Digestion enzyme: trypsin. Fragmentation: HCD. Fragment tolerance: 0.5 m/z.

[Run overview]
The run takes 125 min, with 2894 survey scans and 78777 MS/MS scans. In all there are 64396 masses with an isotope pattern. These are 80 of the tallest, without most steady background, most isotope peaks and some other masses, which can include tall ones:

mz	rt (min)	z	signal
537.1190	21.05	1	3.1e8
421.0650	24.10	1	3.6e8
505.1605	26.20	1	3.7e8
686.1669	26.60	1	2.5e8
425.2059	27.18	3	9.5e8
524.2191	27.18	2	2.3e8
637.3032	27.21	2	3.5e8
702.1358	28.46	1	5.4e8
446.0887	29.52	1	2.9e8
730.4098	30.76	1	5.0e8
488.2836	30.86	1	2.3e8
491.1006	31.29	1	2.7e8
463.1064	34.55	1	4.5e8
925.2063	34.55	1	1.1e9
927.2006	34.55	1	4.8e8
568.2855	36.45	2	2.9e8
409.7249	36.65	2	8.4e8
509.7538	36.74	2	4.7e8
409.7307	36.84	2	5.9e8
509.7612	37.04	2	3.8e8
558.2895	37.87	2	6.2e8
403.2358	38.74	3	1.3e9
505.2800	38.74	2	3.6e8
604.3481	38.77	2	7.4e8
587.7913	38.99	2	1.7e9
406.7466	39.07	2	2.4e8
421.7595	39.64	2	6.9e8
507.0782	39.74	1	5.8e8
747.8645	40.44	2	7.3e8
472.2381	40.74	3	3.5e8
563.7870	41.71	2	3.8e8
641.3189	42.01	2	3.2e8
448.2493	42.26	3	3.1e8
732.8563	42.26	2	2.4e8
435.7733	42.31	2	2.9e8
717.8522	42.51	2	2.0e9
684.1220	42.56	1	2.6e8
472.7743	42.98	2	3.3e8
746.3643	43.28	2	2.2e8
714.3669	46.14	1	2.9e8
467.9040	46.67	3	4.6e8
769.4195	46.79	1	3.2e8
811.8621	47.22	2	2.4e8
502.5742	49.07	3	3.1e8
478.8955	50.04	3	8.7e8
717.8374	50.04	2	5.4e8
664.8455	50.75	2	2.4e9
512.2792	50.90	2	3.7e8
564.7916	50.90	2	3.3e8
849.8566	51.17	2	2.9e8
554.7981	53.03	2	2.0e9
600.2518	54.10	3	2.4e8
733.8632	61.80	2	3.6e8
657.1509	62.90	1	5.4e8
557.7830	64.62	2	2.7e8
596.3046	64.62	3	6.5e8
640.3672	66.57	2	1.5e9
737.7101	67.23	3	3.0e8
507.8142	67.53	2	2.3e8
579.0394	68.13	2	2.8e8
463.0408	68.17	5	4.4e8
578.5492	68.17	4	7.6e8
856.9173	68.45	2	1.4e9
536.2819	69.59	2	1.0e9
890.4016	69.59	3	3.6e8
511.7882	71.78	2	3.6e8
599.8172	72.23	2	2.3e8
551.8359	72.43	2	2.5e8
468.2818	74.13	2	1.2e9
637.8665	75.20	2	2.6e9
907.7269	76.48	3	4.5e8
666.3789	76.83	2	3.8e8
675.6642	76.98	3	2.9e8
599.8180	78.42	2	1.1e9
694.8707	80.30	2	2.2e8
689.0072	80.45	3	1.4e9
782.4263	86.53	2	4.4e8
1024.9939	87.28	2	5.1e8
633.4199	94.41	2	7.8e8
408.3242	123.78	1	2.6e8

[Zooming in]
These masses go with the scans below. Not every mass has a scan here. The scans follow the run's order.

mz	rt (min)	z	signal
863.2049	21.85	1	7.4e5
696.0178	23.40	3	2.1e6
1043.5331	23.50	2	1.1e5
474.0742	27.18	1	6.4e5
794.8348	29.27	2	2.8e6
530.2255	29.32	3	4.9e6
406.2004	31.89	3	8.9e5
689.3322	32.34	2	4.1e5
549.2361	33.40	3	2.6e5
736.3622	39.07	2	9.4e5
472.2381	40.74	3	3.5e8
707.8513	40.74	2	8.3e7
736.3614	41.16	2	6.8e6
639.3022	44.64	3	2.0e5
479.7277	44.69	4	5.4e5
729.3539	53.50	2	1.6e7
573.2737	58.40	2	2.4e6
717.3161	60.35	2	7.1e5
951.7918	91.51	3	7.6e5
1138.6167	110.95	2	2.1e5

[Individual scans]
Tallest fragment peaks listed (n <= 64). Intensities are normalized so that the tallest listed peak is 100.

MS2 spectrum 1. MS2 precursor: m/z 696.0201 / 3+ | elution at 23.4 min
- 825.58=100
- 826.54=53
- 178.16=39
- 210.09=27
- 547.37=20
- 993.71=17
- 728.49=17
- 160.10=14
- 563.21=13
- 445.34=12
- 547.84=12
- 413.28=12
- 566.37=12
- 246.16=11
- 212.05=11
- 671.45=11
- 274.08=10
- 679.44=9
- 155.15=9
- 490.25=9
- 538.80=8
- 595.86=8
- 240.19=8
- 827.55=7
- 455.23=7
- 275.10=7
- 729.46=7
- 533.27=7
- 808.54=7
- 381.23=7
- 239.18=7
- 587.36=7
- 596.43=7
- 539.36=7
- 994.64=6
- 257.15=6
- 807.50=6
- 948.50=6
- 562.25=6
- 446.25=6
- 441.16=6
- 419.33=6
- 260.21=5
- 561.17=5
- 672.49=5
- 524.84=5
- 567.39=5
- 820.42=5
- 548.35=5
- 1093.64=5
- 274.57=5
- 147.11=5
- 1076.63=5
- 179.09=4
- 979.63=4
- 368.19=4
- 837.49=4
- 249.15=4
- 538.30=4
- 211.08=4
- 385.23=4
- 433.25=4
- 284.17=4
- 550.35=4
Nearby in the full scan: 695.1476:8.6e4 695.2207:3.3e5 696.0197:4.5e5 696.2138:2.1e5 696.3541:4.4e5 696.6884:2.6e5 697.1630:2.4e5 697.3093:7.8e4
Plausible peptides:
* KQQQQSHNNPAPGPEGQLK, probability 0.99
Identified fragments:
825.58 → y8
826.54 → y8 M+1
547.37 → b9^2
993.71 → y10
728.49 → y7 or b6
445.34 → y4
413.28 → y8^2
671.45 → y6
490.25 → b8^2
595.86 → b10^2
240.19 → b2-17
808.54 → y8-17
994.64 → y10 M+1
807.50 → y8-18
260.21 → y2
672.49 → y6 M+1
1093.64 → b9
147.11 → y1
837.49 → a7
385.23 → b3

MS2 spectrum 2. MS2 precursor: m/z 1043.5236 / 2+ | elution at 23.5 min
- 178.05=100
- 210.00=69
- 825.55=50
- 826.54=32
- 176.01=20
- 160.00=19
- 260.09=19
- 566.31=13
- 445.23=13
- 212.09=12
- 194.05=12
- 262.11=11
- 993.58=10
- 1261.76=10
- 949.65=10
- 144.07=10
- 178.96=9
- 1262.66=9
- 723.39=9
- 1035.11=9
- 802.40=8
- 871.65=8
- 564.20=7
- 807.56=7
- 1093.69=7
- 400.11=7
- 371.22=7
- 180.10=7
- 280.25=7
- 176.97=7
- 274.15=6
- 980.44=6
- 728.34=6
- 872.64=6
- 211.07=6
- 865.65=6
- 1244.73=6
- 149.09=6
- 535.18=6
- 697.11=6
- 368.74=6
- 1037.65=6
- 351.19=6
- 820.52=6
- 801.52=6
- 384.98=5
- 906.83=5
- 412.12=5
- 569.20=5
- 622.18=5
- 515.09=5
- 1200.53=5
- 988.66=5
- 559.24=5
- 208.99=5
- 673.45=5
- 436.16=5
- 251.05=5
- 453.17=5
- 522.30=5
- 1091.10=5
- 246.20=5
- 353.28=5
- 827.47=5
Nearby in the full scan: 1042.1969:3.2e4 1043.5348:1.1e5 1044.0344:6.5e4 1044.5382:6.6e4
Same neutral mass as scan 1, at another charge and at about the same time. Shared peaks include that scan's b9, y2, y4, y8 and y10.
Plausible peptides:
* KQQQQSHNNPAPGPEGQLK, probability 0.90
Identified fragments:
825.55 → y8
826.54 → y8 M+1
260.09 → y2
445.23 → y4
993.58 → y10
1261.76 → b11
1262.66 → b11 M+1
723.39 → y14^2
807.56 → y8-18
1093.69 → b9
371.22 → y3-17
865.65 → b7
1244.73 → b11-17

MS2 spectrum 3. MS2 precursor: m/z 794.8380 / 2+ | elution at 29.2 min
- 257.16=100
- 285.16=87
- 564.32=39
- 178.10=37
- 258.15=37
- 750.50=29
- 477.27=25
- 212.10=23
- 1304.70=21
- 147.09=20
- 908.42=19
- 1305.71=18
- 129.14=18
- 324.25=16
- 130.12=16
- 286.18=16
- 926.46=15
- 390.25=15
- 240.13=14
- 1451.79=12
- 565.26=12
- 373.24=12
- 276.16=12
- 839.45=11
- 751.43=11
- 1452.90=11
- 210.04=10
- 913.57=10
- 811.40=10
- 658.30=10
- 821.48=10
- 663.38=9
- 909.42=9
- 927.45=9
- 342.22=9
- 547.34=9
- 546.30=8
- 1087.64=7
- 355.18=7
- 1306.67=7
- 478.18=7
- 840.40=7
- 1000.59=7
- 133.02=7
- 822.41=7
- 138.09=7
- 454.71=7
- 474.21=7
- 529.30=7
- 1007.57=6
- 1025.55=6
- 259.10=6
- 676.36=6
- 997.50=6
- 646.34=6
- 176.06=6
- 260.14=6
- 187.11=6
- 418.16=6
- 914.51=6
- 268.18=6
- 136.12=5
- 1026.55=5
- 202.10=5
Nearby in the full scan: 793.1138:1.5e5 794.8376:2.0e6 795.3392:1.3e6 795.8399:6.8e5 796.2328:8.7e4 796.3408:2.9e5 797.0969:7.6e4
Plausible peptides:
* HFGC[+57.0215]SSYSVSSNEK, probability 0.99
Identified fragments:
257.16 → a2
285.16 → b2
564.32 → y5
750.50 → y7
477.27 → y4
1304.70 → y12
147.09 → y1
908.42 → b8-18
1305.71 → y12 M+1
129.14 → y1-18
324.25 → b3-18
926.46 → b8
390.25 → y3
1451.79 → y13
565.26 → y5 M+1
373.24 → y3-17
276.16 → y2
839.45 → b7
751.43 → y7 M+1
1452.90 → y13 M+1
913.57 → y8
811.40 → a7
658.30 → b6-18
821.48 → b7-18
663.38 → y6
909.42 → b8-18 M+1
927.45 → b8 M+1
342.22 → b3
547.34 → y5-17
546.30 → y5-18
1087.64 → y10
478.18 → y4 M+1
840.40 → b7 M+1
1000.59 → y9
474.21 → a4
1007.57 → b9-18
1025.55 → b9
676.36 → b6
997.50 → a9
646.34 → y6-17
914.51 → y8 M+1
268.18 → b2-17
136.12 → imm Y

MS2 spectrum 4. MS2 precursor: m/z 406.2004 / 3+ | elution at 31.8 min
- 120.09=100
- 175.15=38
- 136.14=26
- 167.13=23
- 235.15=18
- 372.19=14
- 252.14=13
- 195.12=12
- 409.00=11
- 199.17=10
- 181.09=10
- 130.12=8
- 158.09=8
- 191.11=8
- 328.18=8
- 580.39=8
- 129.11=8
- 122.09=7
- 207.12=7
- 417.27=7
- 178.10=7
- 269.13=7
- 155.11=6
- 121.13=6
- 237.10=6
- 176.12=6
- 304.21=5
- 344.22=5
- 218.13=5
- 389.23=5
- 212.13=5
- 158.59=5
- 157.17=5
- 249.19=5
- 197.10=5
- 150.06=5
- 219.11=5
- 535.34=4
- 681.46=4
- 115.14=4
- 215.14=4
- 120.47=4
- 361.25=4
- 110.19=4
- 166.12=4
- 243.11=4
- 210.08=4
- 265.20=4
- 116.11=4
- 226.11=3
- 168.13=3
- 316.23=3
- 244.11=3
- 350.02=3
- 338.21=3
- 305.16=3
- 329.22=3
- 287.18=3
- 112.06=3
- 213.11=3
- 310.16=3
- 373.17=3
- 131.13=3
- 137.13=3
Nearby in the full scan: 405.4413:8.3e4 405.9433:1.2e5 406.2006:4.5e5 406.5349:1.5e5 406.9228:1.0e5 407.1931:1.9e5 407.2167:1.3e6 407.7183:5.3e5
Plausible peptides:
* H[+57.0215]GHFTYIER, probability 0.45
* [+57.0215]-HGHFTYIER, probability 0.25
* something else, probability 0.30
Identified fragments (first sequence):
120.09 → imm F
175.15 → y1
136.14 → imm Y
167.13 → a1
252.14 → b2
195.12 → b3^2
158.09 → y1-17
580.39 → y4
417.27 → y3
304.21 → y2
389.23 → b3
681.46 → y5
110.19 → imm H

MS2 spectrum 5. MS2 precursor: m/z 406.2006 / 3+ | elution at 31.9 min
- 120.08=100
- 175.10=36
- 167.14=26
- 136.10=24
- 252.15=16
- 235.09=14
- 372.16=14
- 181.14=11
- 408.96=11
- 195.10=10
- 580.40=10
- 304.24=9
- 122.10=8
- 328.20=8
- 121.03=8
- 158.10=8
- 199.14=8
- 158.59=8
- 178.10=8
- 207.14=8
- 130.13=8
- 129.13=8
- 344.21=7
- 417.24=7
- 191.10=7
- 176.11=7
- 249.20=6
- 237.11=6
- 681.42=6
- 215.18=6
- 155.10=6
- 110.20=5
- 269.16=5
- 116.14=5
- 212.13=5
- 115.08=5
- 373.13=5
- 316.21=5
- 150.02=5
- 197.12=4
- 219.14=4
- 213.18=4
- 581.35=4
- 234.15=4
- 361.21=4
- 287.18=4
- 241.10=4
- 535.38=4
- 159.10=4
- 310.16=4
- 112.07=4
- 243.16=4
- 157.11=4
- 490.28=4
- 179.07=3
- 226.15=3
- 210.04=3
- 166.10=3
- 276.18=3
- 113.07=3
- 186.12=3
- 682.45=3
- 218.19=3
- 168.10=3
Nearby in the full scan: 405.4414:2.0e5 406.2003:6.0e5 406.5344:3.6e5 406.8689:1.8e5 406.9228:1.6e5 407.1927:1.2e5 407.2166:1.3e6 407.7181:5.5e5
Plausible peptides:
* H[+57.0215]GHFTYIER, probability 0.40
* [+57.0215]-HGHFTYIER, probability 0.30
* something else, probability 0.30
Identified fragments (first sequence):
120.08 → imm F
175.10 → y1
167.14 → a1
136.10 → imm Y
252.15 → b2
195.10 → b3^2
580.40 → y4
304.24 → y2
158.10 → y1-17
417.24 → y3
681.42 → y5
110.20 → imm H
581.35 → y4 M+1
234.15 → b2-18
361.21 → a3
287.18 → y2-17
157.11 → y1-18
682.45 → y5 M+1

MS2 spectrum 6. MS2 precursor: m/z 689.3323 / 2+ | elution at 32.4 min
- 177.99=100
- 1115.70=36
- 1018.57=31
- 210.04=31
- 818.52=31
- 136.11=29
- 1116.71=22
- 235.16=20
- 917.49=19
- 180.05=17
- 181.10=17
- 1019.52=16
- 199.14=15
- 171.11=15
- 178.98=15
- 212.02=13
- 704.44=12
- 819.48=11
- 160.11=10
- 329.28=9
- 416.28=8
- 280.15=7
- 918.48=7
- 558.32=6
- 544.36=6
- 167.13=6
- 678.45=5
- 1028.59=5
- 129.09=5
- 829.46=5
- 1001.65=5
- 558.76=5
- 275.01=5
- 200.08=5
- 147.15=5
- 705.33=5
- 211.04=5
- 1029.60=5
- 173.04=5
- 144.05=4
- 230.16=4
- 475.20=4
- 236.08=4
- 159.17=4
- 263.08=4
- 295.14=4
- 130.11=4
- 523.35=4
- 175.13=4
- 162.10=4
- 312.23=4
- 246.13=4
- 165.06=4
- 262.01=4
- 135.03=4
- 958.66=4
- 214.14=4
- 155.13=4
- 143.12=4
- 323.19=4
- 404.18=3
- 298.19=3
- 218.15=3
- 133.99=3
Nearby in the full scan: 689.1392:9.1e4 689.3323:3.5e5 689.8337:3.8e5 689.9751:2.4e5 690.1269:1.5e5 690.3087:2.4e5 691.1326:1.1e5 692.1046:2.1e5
Plausible peptides:
* VYPTVNC[+57.0215]QSPGR, probability 0.99
Identified fragments:
1115.70 → y10
1018.57 → y9
818.52 → y7
136.11 → imm Y
1116.71 → y10 M+1
235.16 → a2
917.49 → y8
1019.52 → y9 M+1
704.44 → y6
819.48 → y7 M+1
329.28 → y3
416.28 → y4
918.48 → y8 M+1
558.32 → y10^2
544.36 → y5
705.33 → y6 M+1
263.08 → b2
175.13 → y1
312.23 → y3-17
214.14 → y2-18

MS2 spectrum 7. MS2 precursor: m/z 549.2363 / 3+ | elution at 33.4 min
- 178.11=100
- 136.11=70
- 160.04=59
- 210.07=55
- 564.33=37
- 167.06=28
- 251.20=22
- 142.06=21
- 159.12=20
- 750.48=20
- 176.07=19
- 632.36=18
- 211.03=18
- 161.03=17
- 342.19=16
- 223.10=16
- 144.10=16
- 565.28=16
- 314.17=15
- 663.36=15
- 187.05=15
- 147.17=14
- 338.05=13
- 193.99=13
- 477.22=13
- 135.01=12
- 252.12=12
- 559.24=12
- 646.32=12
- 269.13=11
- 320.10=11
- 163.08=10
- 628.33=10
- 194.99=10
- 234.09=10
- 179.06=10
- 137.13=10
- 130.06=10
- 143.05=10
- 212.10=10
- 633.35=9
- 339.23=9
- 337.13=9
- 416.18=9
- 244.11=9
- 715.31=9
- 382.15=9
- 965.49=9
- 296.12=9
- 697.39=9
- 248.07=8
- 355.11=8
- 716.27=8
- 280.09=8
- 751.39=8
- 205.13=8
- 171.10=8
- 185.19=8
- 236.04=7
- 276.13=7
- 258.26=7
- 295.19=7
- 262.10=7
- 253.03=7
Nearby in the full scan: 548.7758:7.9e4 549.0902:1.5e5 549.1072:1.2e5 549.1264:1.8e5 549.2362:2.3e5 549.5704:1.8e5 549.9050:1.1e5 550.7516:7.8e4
Against scan 3, this peptide measures about 57.03 Da heavier. Recurring here: scan 3's y1, y2, y4, y5 and y6. Moved by the same mass: scan 3's b2 to 342.19.
Plausible peptides:
* [+57.0215]-HFGC[+57.0215]SSYSVSSNEK, probability 0.55
* H[+57.0215]FGC[+57.0215]SSYSVSSNEK, probability 0.20
* something else, probability 0.25
Identified fragments (first sequence):
136.11 → imm Y
564.33 → y5
167.06 → a1
750.48 → y7 or b13^2
342.19 → b2
565.28 → y5 M+1
314.17 → a2
663.36 → y6
147.17 → y1
477.22 → y4
559.24 → b4
646.32 → b5
715.31 → b6-18
280.09 → b4^2
276.13 → y2
258.26 → y2-18

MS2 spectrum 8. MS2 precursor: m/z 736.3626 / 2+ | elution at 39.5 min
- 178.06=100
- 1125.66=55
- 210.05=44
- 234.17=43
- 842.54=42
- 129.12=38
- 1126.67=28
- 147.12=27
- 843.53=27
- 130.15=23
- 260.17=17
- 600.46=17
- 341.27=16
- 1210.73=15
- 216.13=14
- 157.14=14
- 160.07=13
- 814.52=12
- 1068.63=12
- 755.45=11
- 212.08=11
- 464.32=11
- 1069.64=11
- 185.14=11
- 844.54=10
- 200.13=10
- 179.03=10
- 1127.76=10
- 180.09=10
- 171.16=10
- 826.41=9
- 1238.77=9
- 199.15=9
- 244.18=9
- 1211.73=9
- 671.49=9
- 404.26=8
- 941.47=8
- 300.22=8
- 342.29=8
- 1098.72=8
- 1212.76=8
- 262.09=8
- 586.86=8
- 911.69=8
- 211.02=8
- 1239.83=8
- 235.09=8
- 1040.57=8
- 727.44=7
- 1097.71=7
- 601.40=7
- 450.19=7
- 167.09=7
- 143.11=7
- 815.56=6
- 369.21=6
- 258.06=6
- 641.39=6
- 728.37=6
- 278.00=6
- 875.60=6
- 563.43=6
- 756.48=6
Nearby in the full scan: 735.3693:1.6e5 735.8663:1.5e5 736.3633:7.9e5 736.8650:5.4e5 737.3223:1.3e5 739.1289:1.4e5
Plausible peptides:
* ALDFH[+57.0215]NSPEGISK, probability 0.70
* something else, probability 0.30
Identified fragments:
1125.66 → b10
234.17 → y2
842.54 → b7
129.12 → y1-18
1126.67 → b10 M+1
147.12 → y1
843.53 → b7 M+1
216.13 → y2-18
157.14 → a2
814.52 → y8-17 or a7
1068.63 → b9
755.45 → b6
185.14 → b2
1238.77 → b11
404.26 → y4
300.22 → b3
586.86 → y10^2
1239.83 → b11 M+1
1040.57 → a9
1097.71 → a10
167.09 → b2-18
641.39 → b5
563.43 → b10^2
756.48 → b6 M+1

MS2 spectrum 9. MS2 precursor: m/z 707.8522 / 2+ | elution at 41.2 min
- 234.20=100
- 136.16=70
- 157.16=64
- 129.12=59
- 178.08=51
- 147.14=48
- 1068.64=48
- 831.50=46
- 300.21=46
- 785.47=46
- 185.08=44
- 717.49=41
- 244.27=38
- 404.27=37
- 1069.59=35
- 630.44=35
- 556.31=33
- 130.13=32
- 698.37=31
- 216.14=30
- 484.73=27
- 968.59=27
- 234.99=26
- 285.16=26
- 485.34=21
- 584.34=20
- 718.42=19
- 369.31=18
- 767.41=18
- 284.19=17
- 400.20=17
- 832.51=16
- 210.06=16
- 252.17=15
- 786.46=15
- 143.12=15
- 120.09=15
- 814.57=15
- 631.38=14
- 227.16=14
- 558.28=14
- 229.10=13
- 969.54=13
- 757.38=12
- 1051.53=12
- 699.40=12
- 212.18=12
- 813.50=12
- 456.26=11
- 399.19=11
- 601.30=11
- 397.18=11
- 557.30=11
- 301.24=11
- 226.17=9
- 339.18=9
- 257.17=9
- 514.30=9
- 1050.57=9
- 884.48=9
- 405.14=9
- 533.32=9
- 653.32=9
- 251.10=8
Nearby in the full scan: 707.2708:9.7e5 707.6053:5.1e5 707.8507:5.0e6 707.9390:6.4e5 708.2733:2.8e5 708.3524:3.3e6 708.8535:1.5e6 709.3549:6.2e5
Plausible peptides:
* ALDFHNSPEGISK, probability 0.99
Identified fragments:
234.20 → y2
157.16 → a2
129.12 → y1-18
147.14 → y1
1068.64 → b10
831.50 → y8
300.21 → b3
785.47 → b7
185.08 → b2
717.49 → y7
404.27 → y4
1069.59 → b10 M+1
630.44 → y6
556.31 → a5
698.37 → b6
968.59 → y9
584.34 → b5
718.42 → y7 M+1
767.41 → b7-18
832.51 → y8 M+1
786.46 → b7 M+1
120.09 → imm F
631.38 → y6 M+1
969.54 → y9 M+1
757.38 → a7
1051.53 → b10-17
699.40 → b6 M+1
813.50 → y8-18
1050.57 → b10-18
405.14 → y4 M+1
533.32 → y5

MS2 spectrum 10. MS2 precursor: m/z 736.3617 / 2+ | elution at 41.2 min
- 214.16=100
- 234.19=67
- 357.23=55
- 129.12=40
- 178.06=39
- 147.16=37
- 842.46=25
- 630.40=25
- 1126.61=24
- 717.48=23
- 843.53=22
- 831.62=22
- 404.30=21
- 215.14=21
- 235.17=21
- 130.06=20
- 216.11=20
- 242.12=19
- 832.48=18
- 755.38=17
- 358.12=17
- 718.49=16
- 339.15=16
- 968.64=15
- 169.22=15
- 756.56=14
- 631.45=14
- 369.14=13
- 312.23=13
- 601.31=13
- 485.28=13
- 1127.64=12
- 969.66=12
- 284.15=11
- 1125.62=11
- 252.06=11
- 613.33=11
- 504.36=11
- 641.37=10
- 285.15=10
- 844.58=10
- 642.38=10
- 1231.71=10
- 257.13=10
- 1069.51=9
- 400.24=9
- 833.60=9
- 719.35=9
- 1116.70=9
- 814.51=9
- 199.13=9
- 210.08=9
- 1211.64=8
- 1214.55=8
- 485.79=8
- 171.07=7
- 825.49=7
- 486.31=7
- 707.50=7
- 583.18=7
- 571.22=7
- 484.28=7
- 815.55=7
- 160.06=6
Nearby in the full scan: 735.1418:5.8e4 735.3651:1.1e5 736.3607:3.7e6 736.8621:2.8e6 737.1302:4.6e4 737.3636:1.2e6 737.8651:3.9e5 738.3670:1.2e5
Against scan 9, this peptide measures about 57.02 Da heavier. The peaks in common include scan 9's y1, y2, y4, y6, y7 and y9. Moved by the same mass: scan 9's b2 to 242.12, b3 to 357.23, b5 to 641.37, b6 to 755.38, b7 to 842.46.
Plausible peptides:
* [+57.0215]-ALDFHNSPEGISK, probability 0.65
* something else, probability 0.35
Identified fragments:
214.16 → a2
234.19 → y2
357.23 → b3
129.12 → b1
147.16 → y1
842.46 → b7
630.40 → y6
717.48 → y7
404.30 → y4
242.12 → b2
755.38 → b6
358.12 → b3 M+1
339.15 → b3-18
968.64 → y9
969.66 → y9 M+1
1125.62 → b10
613.33 → a5 or y6-17
504.36 → b4
641.37 → b5
825.49 → b7-17

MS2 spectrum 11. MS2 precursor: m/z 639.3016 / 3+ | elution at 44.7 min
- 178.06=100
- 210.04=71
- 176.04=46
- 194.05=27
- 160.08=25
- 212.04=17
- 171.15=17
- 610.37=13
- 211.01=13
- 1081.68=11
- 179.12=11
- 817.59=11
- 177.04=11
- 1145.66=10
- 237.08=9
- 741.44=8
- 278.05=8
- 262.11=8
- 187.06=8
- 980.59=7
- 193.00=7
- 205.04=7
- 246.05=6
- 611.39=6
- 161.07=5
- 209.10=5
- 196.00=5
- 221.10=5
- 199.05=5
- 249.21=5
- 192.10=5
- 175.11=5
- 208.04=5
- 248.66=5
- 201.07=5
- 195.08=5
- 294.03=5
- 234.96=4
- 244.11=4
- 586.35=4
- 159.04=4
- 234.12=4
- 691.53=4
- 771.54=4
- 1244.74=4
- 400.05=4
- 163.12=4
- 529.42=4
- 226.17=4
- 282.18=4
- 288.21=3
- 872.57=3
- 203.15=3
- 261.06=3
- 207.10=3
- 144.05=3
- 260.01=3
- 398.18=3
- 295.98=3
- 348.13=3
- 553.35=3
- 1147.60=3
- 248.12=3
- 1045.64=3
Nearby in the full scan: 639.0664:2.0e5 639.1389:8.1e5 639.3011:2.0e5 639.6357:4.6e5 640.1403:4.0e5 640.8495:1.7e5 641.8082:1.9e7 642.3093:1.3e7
Plausible peptides:
* SGVYQHVSGEMMGGHAIR, probability 0.90
Identified fragments:
610.37 → y6
1145.66 → y11
741.44 → y7
611.39 → y6 M+1
175.11 → y1
244.11 → b3
691.53 → y13^2
771.54 → b7
1244.74 → y12
226.17 → b3-18
288.21 → y2
872.57 → y8
553.35 → y5

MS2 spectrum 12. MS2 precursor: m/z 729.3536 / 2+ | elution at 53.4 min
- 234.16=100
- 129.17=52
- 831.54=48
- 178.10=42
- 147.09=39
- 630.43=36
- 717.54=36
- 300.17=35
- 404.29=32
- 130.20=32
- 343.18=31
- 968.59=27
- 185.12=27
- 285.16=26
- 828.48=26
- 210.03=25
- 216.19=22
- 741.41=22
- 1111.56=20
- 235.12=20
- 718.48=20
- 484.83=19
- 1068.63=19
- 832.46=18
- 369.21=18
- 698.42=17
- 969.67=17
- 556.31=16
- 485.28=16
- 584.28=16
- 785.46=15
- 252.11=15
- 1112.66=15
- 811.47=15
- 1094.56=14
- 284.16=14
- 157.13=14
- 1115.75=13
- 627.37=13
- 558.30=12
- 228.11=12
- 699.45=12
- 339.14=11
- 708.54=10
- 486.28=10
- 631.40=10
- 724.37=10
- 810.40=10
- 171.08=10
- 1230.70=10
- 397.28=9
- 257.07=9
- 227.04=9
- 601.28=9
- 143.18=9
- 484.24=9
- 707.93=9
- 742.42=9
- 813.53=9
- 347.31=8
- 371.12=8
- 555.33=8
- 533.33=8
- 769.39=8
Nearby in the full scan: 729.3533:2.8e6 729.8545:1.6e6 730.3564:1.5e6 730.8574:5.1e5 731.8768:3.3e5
Relative to scan 9, this peptide measures about 43.00 Da heavier. Shared peaks include scan 9's y1, y2, y4, y5, y6, y7, y8 and y9. Moved by the same mass: scan 9's b2 to 228.11, b3 to 343.18, b5 to 627.37, b6 to 741.41, b7 to 828.48.
Plausible peptides:
* [+43.0058]-ALDFHNSPEGISK, probability 0.80
* something else, probability 0.20
Identified fragments:
234.16 → y2
129.17 → y1-18
831.54 → y8
147.09 → y1
630.43 → y6
717.54 → y7
404.29 → y4
343.18 → b3
968.59 → y9
828.48 → b7
216.19 → y2-18
741.41 → b6
1111.56 → b10
718.48 → y7 M+1
484.83 → y9^2
832.46 → y8 M+1
969.67 → y9 M+1
1112.66 → b10 M+1
811.47 → b7-17
1094.56 → b10-17
1115.75 → y10
627.37 → b5
558.30 → y10^2
228.11 → b2
631.40 → y6 M+1
724.37 → b6-17
810.40 → b7-18
1230.70 → y11
742.42 → b6 M+1
813.53 → y8-18
347.31 → y3
533.33 → y5

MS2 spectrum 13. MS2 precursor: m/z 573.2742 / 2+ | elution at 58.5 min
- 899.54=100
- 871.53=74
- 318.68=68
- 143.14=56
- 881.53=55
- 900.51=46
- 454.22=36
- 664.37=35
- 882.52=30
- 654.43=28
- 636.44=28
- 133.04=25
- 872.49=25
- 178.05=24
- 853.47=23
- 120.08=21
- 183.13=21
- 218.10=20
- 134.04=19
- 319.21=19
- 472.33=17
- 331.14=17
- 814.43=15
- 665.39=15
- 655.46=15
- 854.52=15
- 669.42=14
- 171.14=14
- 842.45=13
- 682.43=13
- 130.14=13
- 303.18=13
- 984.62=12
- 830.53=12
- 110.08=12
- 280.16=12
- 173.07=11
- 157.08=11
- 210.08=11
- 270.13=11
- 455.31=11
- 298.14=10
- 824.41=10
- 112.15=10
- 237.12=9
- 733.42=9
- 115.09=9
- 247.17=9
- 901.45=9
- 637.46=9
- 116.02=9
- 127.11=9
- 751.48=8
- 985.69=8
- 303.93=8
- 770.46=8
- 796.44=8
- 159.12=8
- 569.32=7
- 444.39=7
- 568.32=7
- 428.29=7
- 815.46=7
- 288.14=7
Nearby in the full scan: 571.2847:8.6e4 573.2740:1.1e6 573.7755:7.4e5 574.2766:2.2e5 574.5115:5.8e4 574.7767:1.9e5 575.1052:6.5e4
Plausible peptides:
* EWRPIC[+57.0215]GID, probability 0.99
Identified fragments:
899.54 → b7
881.53 → b7-18
900.51 → b7 M+1
454.22 → b3-18
664.37 → b5-18
882.52 → b7-18 M+1
472.33 → b3
842.45 → b6
682.43 → b5
830.53 → y7
298.14 → b2-18
824.41 → b6-18
247.17 → y2
159.12 → imm W
569.32 → b4
444.39 → a3
288.14 → a2

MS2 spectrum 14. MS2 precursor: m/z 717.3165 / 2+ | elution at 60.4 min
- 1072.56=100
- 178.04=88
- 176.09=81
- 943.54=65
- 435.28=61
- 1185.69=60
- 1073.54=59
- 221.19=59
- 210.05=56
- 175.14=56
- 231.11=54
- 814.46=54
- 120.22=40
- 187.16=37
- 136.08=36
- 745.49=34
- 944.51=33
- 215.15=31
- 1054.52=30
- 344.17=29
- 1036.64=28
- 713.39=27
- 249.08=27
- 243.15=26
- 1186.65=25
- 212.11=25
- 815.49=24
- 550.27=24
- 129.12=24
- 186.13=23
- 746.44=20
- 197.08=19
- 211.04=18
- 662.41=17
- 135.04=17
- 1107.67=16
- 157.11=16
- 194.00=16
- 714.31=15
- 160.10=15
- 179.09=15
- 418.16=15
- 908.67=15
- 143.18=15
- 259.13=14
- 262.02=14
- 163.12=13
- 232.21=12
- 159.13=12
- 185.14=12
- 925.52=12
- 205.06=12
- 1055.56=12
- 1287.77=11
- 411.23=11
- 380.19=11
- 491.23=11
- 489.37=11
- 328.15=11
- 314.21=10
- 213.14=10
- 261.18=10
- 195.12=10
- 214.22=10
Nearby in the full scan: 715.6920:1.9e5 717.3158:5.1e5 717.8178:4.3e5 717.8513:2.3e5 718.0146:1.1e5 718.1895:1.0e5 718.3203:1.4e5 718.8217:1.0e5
Plausible peptides:
* FTLEETYDMER, probability 0.99
Identified fragments:
1072.56 → y8
943.54 → y7
435.28 → y3
1185.69 → y9
1073.54 → y8 M+1
221.19 → a2
175.14 → y1
231.11 → b2-18
814.46 → y6
136.08 → imm Y
944.51 → y7 M+1
1054.52 → y8-18
713.39 → y5
249.08 → b2
1186.65 → y9 M+1
815.49 → y6 M+1
550.27 → y4
157.11 → y1-18
714.31 → y5 M+1
1055.56 → y8-18 M+1
491.23 → b4

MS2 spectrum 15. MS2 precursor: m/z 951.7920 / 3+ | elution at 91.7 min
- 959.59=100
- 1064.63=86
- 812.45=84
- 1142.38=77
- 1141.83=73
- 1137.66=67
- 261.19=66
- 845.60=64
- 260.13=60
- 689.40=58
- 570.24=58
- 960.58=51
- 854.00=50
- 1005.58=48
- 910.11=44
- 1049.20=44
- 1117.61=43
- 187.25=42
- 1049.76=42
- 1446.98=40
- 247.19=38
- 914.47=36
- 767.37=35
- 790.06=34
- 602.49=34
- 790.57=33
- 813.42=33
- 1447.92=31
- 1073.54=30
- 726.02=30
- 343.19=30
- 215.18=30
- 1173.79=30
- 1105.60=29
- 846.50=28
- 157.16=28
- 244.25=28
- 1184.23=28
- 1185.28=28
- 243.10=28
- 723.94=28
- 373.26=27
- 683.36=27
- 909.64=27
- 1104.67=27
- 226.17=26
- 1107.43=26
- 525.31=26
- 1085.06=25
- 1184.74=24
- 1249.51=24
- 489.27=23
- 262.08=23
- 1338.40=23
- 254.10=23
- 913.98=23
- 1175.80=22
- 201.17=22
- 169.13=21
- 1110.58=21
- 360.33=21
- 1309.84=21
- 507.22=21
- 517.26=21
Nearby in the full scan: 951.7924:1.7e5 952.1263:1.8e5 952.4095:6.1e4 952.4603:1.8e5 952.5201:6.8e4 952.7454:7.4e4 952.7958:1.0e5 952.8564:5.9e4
Plausible peptides:
* [+57.0215]-GPDQDIEFIYTAPSSAVC[+57.0215]GVSLDIGGK, probability 0.55
* GPD[+57.0215]QDIEFIYTAPSSAVC[+57.0215]GVSLDIGGK, probability 0.05
* GPDQD[+57.0215]IEFIYTAPSSAVC[+57.0215]GVSLDIGGK, probability 0.05
* something else, probability 0.35
Identified fragments (first sequence):
959.59 → b8
812.45 → b7
261.19 → y3
845.60 → y9
689.40 → y7
570.24 → b5
960.58 → b8 M+1
1005.58 → y10
1117.61 → b21-18^2
1446.98 → y15
602.49 → y6
813.42 → b7 M+1
1447.92 → y15 M+1
846.50 → y9 M+1
244.25 → y3-17
243.10 → y3-18
723.94 → y15^2
683.36 → b6
1104.67 → y11
489.27 → y5
1175.80 → y12

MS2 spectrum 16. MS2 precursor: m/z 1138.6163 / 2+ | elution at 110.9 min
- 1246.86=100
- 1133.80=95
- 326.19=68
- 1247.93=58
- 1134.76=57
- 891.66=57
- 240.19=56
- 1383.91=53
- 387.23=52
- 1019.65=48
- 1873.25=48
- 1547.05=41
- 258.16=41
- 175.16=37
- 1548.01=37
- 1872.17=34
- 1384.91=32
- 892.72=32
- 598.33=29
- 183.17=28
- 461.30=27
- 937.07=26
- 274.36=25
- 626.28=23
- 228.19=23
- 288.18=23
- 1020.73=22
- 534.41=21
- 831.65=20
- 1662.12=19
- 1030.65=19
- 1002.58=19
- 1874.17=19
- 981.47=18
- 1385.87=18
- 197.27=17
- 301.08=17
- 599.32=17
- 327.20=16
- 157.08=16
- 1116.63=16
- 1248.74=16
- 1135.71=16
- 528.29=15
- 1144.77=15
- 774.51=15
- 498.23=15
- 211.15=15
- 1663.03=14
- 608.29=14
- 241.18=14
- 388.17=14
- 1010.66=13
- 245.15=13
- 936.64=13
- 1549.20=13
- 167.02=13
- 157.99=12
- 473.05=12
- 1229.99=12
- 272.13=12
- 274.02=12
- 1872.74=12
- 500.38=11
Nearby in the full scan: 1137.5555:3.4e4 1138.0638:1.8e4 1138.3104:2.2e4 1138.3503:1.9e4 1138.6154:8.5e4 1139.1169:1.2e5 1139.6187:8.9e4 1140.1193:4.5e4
Plausible peptides:
* [+43.0058]-LTFPLDYHLNQPFIFVLR, probability 0.65
* something else, probability 0.35
Identified fragments:
1246.86 → y10
1133.80 → y9
1247.93 → y10 M+1
1134.76 → y9 M+1
891.66 → y7
240.19 → b2-18
1383.91 → y11
387.23 → y3
1019.65 → y8
1547.05 → y12
258.16 → b2
175.16 → y1
1548.01 → y12 M+1
1872.17 → y15
1384.91 → y11 M+1
892.72 → y7 M+1
288.18 → y2
1020.73 → y8 M+1
534.41 → y4
831.65 → y13^2
1662.12 → y13
1030.65 → b8
1002.58 → a8
157.08 → b1
1116.63 → y9-17
1663.03 → y13 M+1
388.17 → y3 M+1
936.64 → y15^2 or b15-18^2

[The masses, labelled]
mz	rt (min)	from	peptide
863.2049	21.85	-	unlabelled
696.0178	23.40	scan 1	KQQQQSHNNPAPGPEGQLK
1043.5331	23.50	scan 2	KQQQQSHNNPAPGPEGQLK
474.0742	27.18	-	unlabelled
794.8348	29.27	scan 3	HFGC[+57.0215]SSYSVSSNEK
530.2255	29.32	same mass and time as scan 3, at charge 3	HFGC[+57.0215]SSYSVSSNEK
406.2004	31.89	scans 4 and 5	H[+57.0215]GHFTYIER (only a guess)
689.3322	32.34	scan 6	VYPTVNC[+57.0215]QSPGR
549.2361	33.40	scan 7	[+57.0215]-HFGC[+57.0215]SSYSVSSNEK (uncertain)
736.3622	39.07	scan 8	ALDFH[+57.0215]NSPEGISK (uncertain)
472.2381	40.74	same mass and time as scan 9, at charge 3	ALDFHNSPEGISK
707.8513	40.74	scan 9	ALDFHNSPEGISK
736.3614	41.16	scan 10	[+57.0215]-ALDFHNSPEGISK (uncertain)
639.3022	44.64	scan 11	SGVYQHVSGEMMGGHAIR
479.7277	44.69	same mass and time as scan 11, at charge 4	SGVYQHVSGEMMGGHAIR
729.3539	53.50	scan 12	[+43.0058]-ALDFHNSPEGISK (uncertain)
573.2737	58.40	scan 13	EWRPIC[+57.0215]GID
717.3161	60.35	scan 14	FTLEETYDMER
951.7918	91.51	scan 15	[+57.0215]-GPDQDIEFIYTAPSSAVC[+57.0215]GVSLDIGGK (uncertain)
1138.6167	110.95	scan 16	[+43.0058]-LTFPLDYHLNQPFIFVLR (uncertain)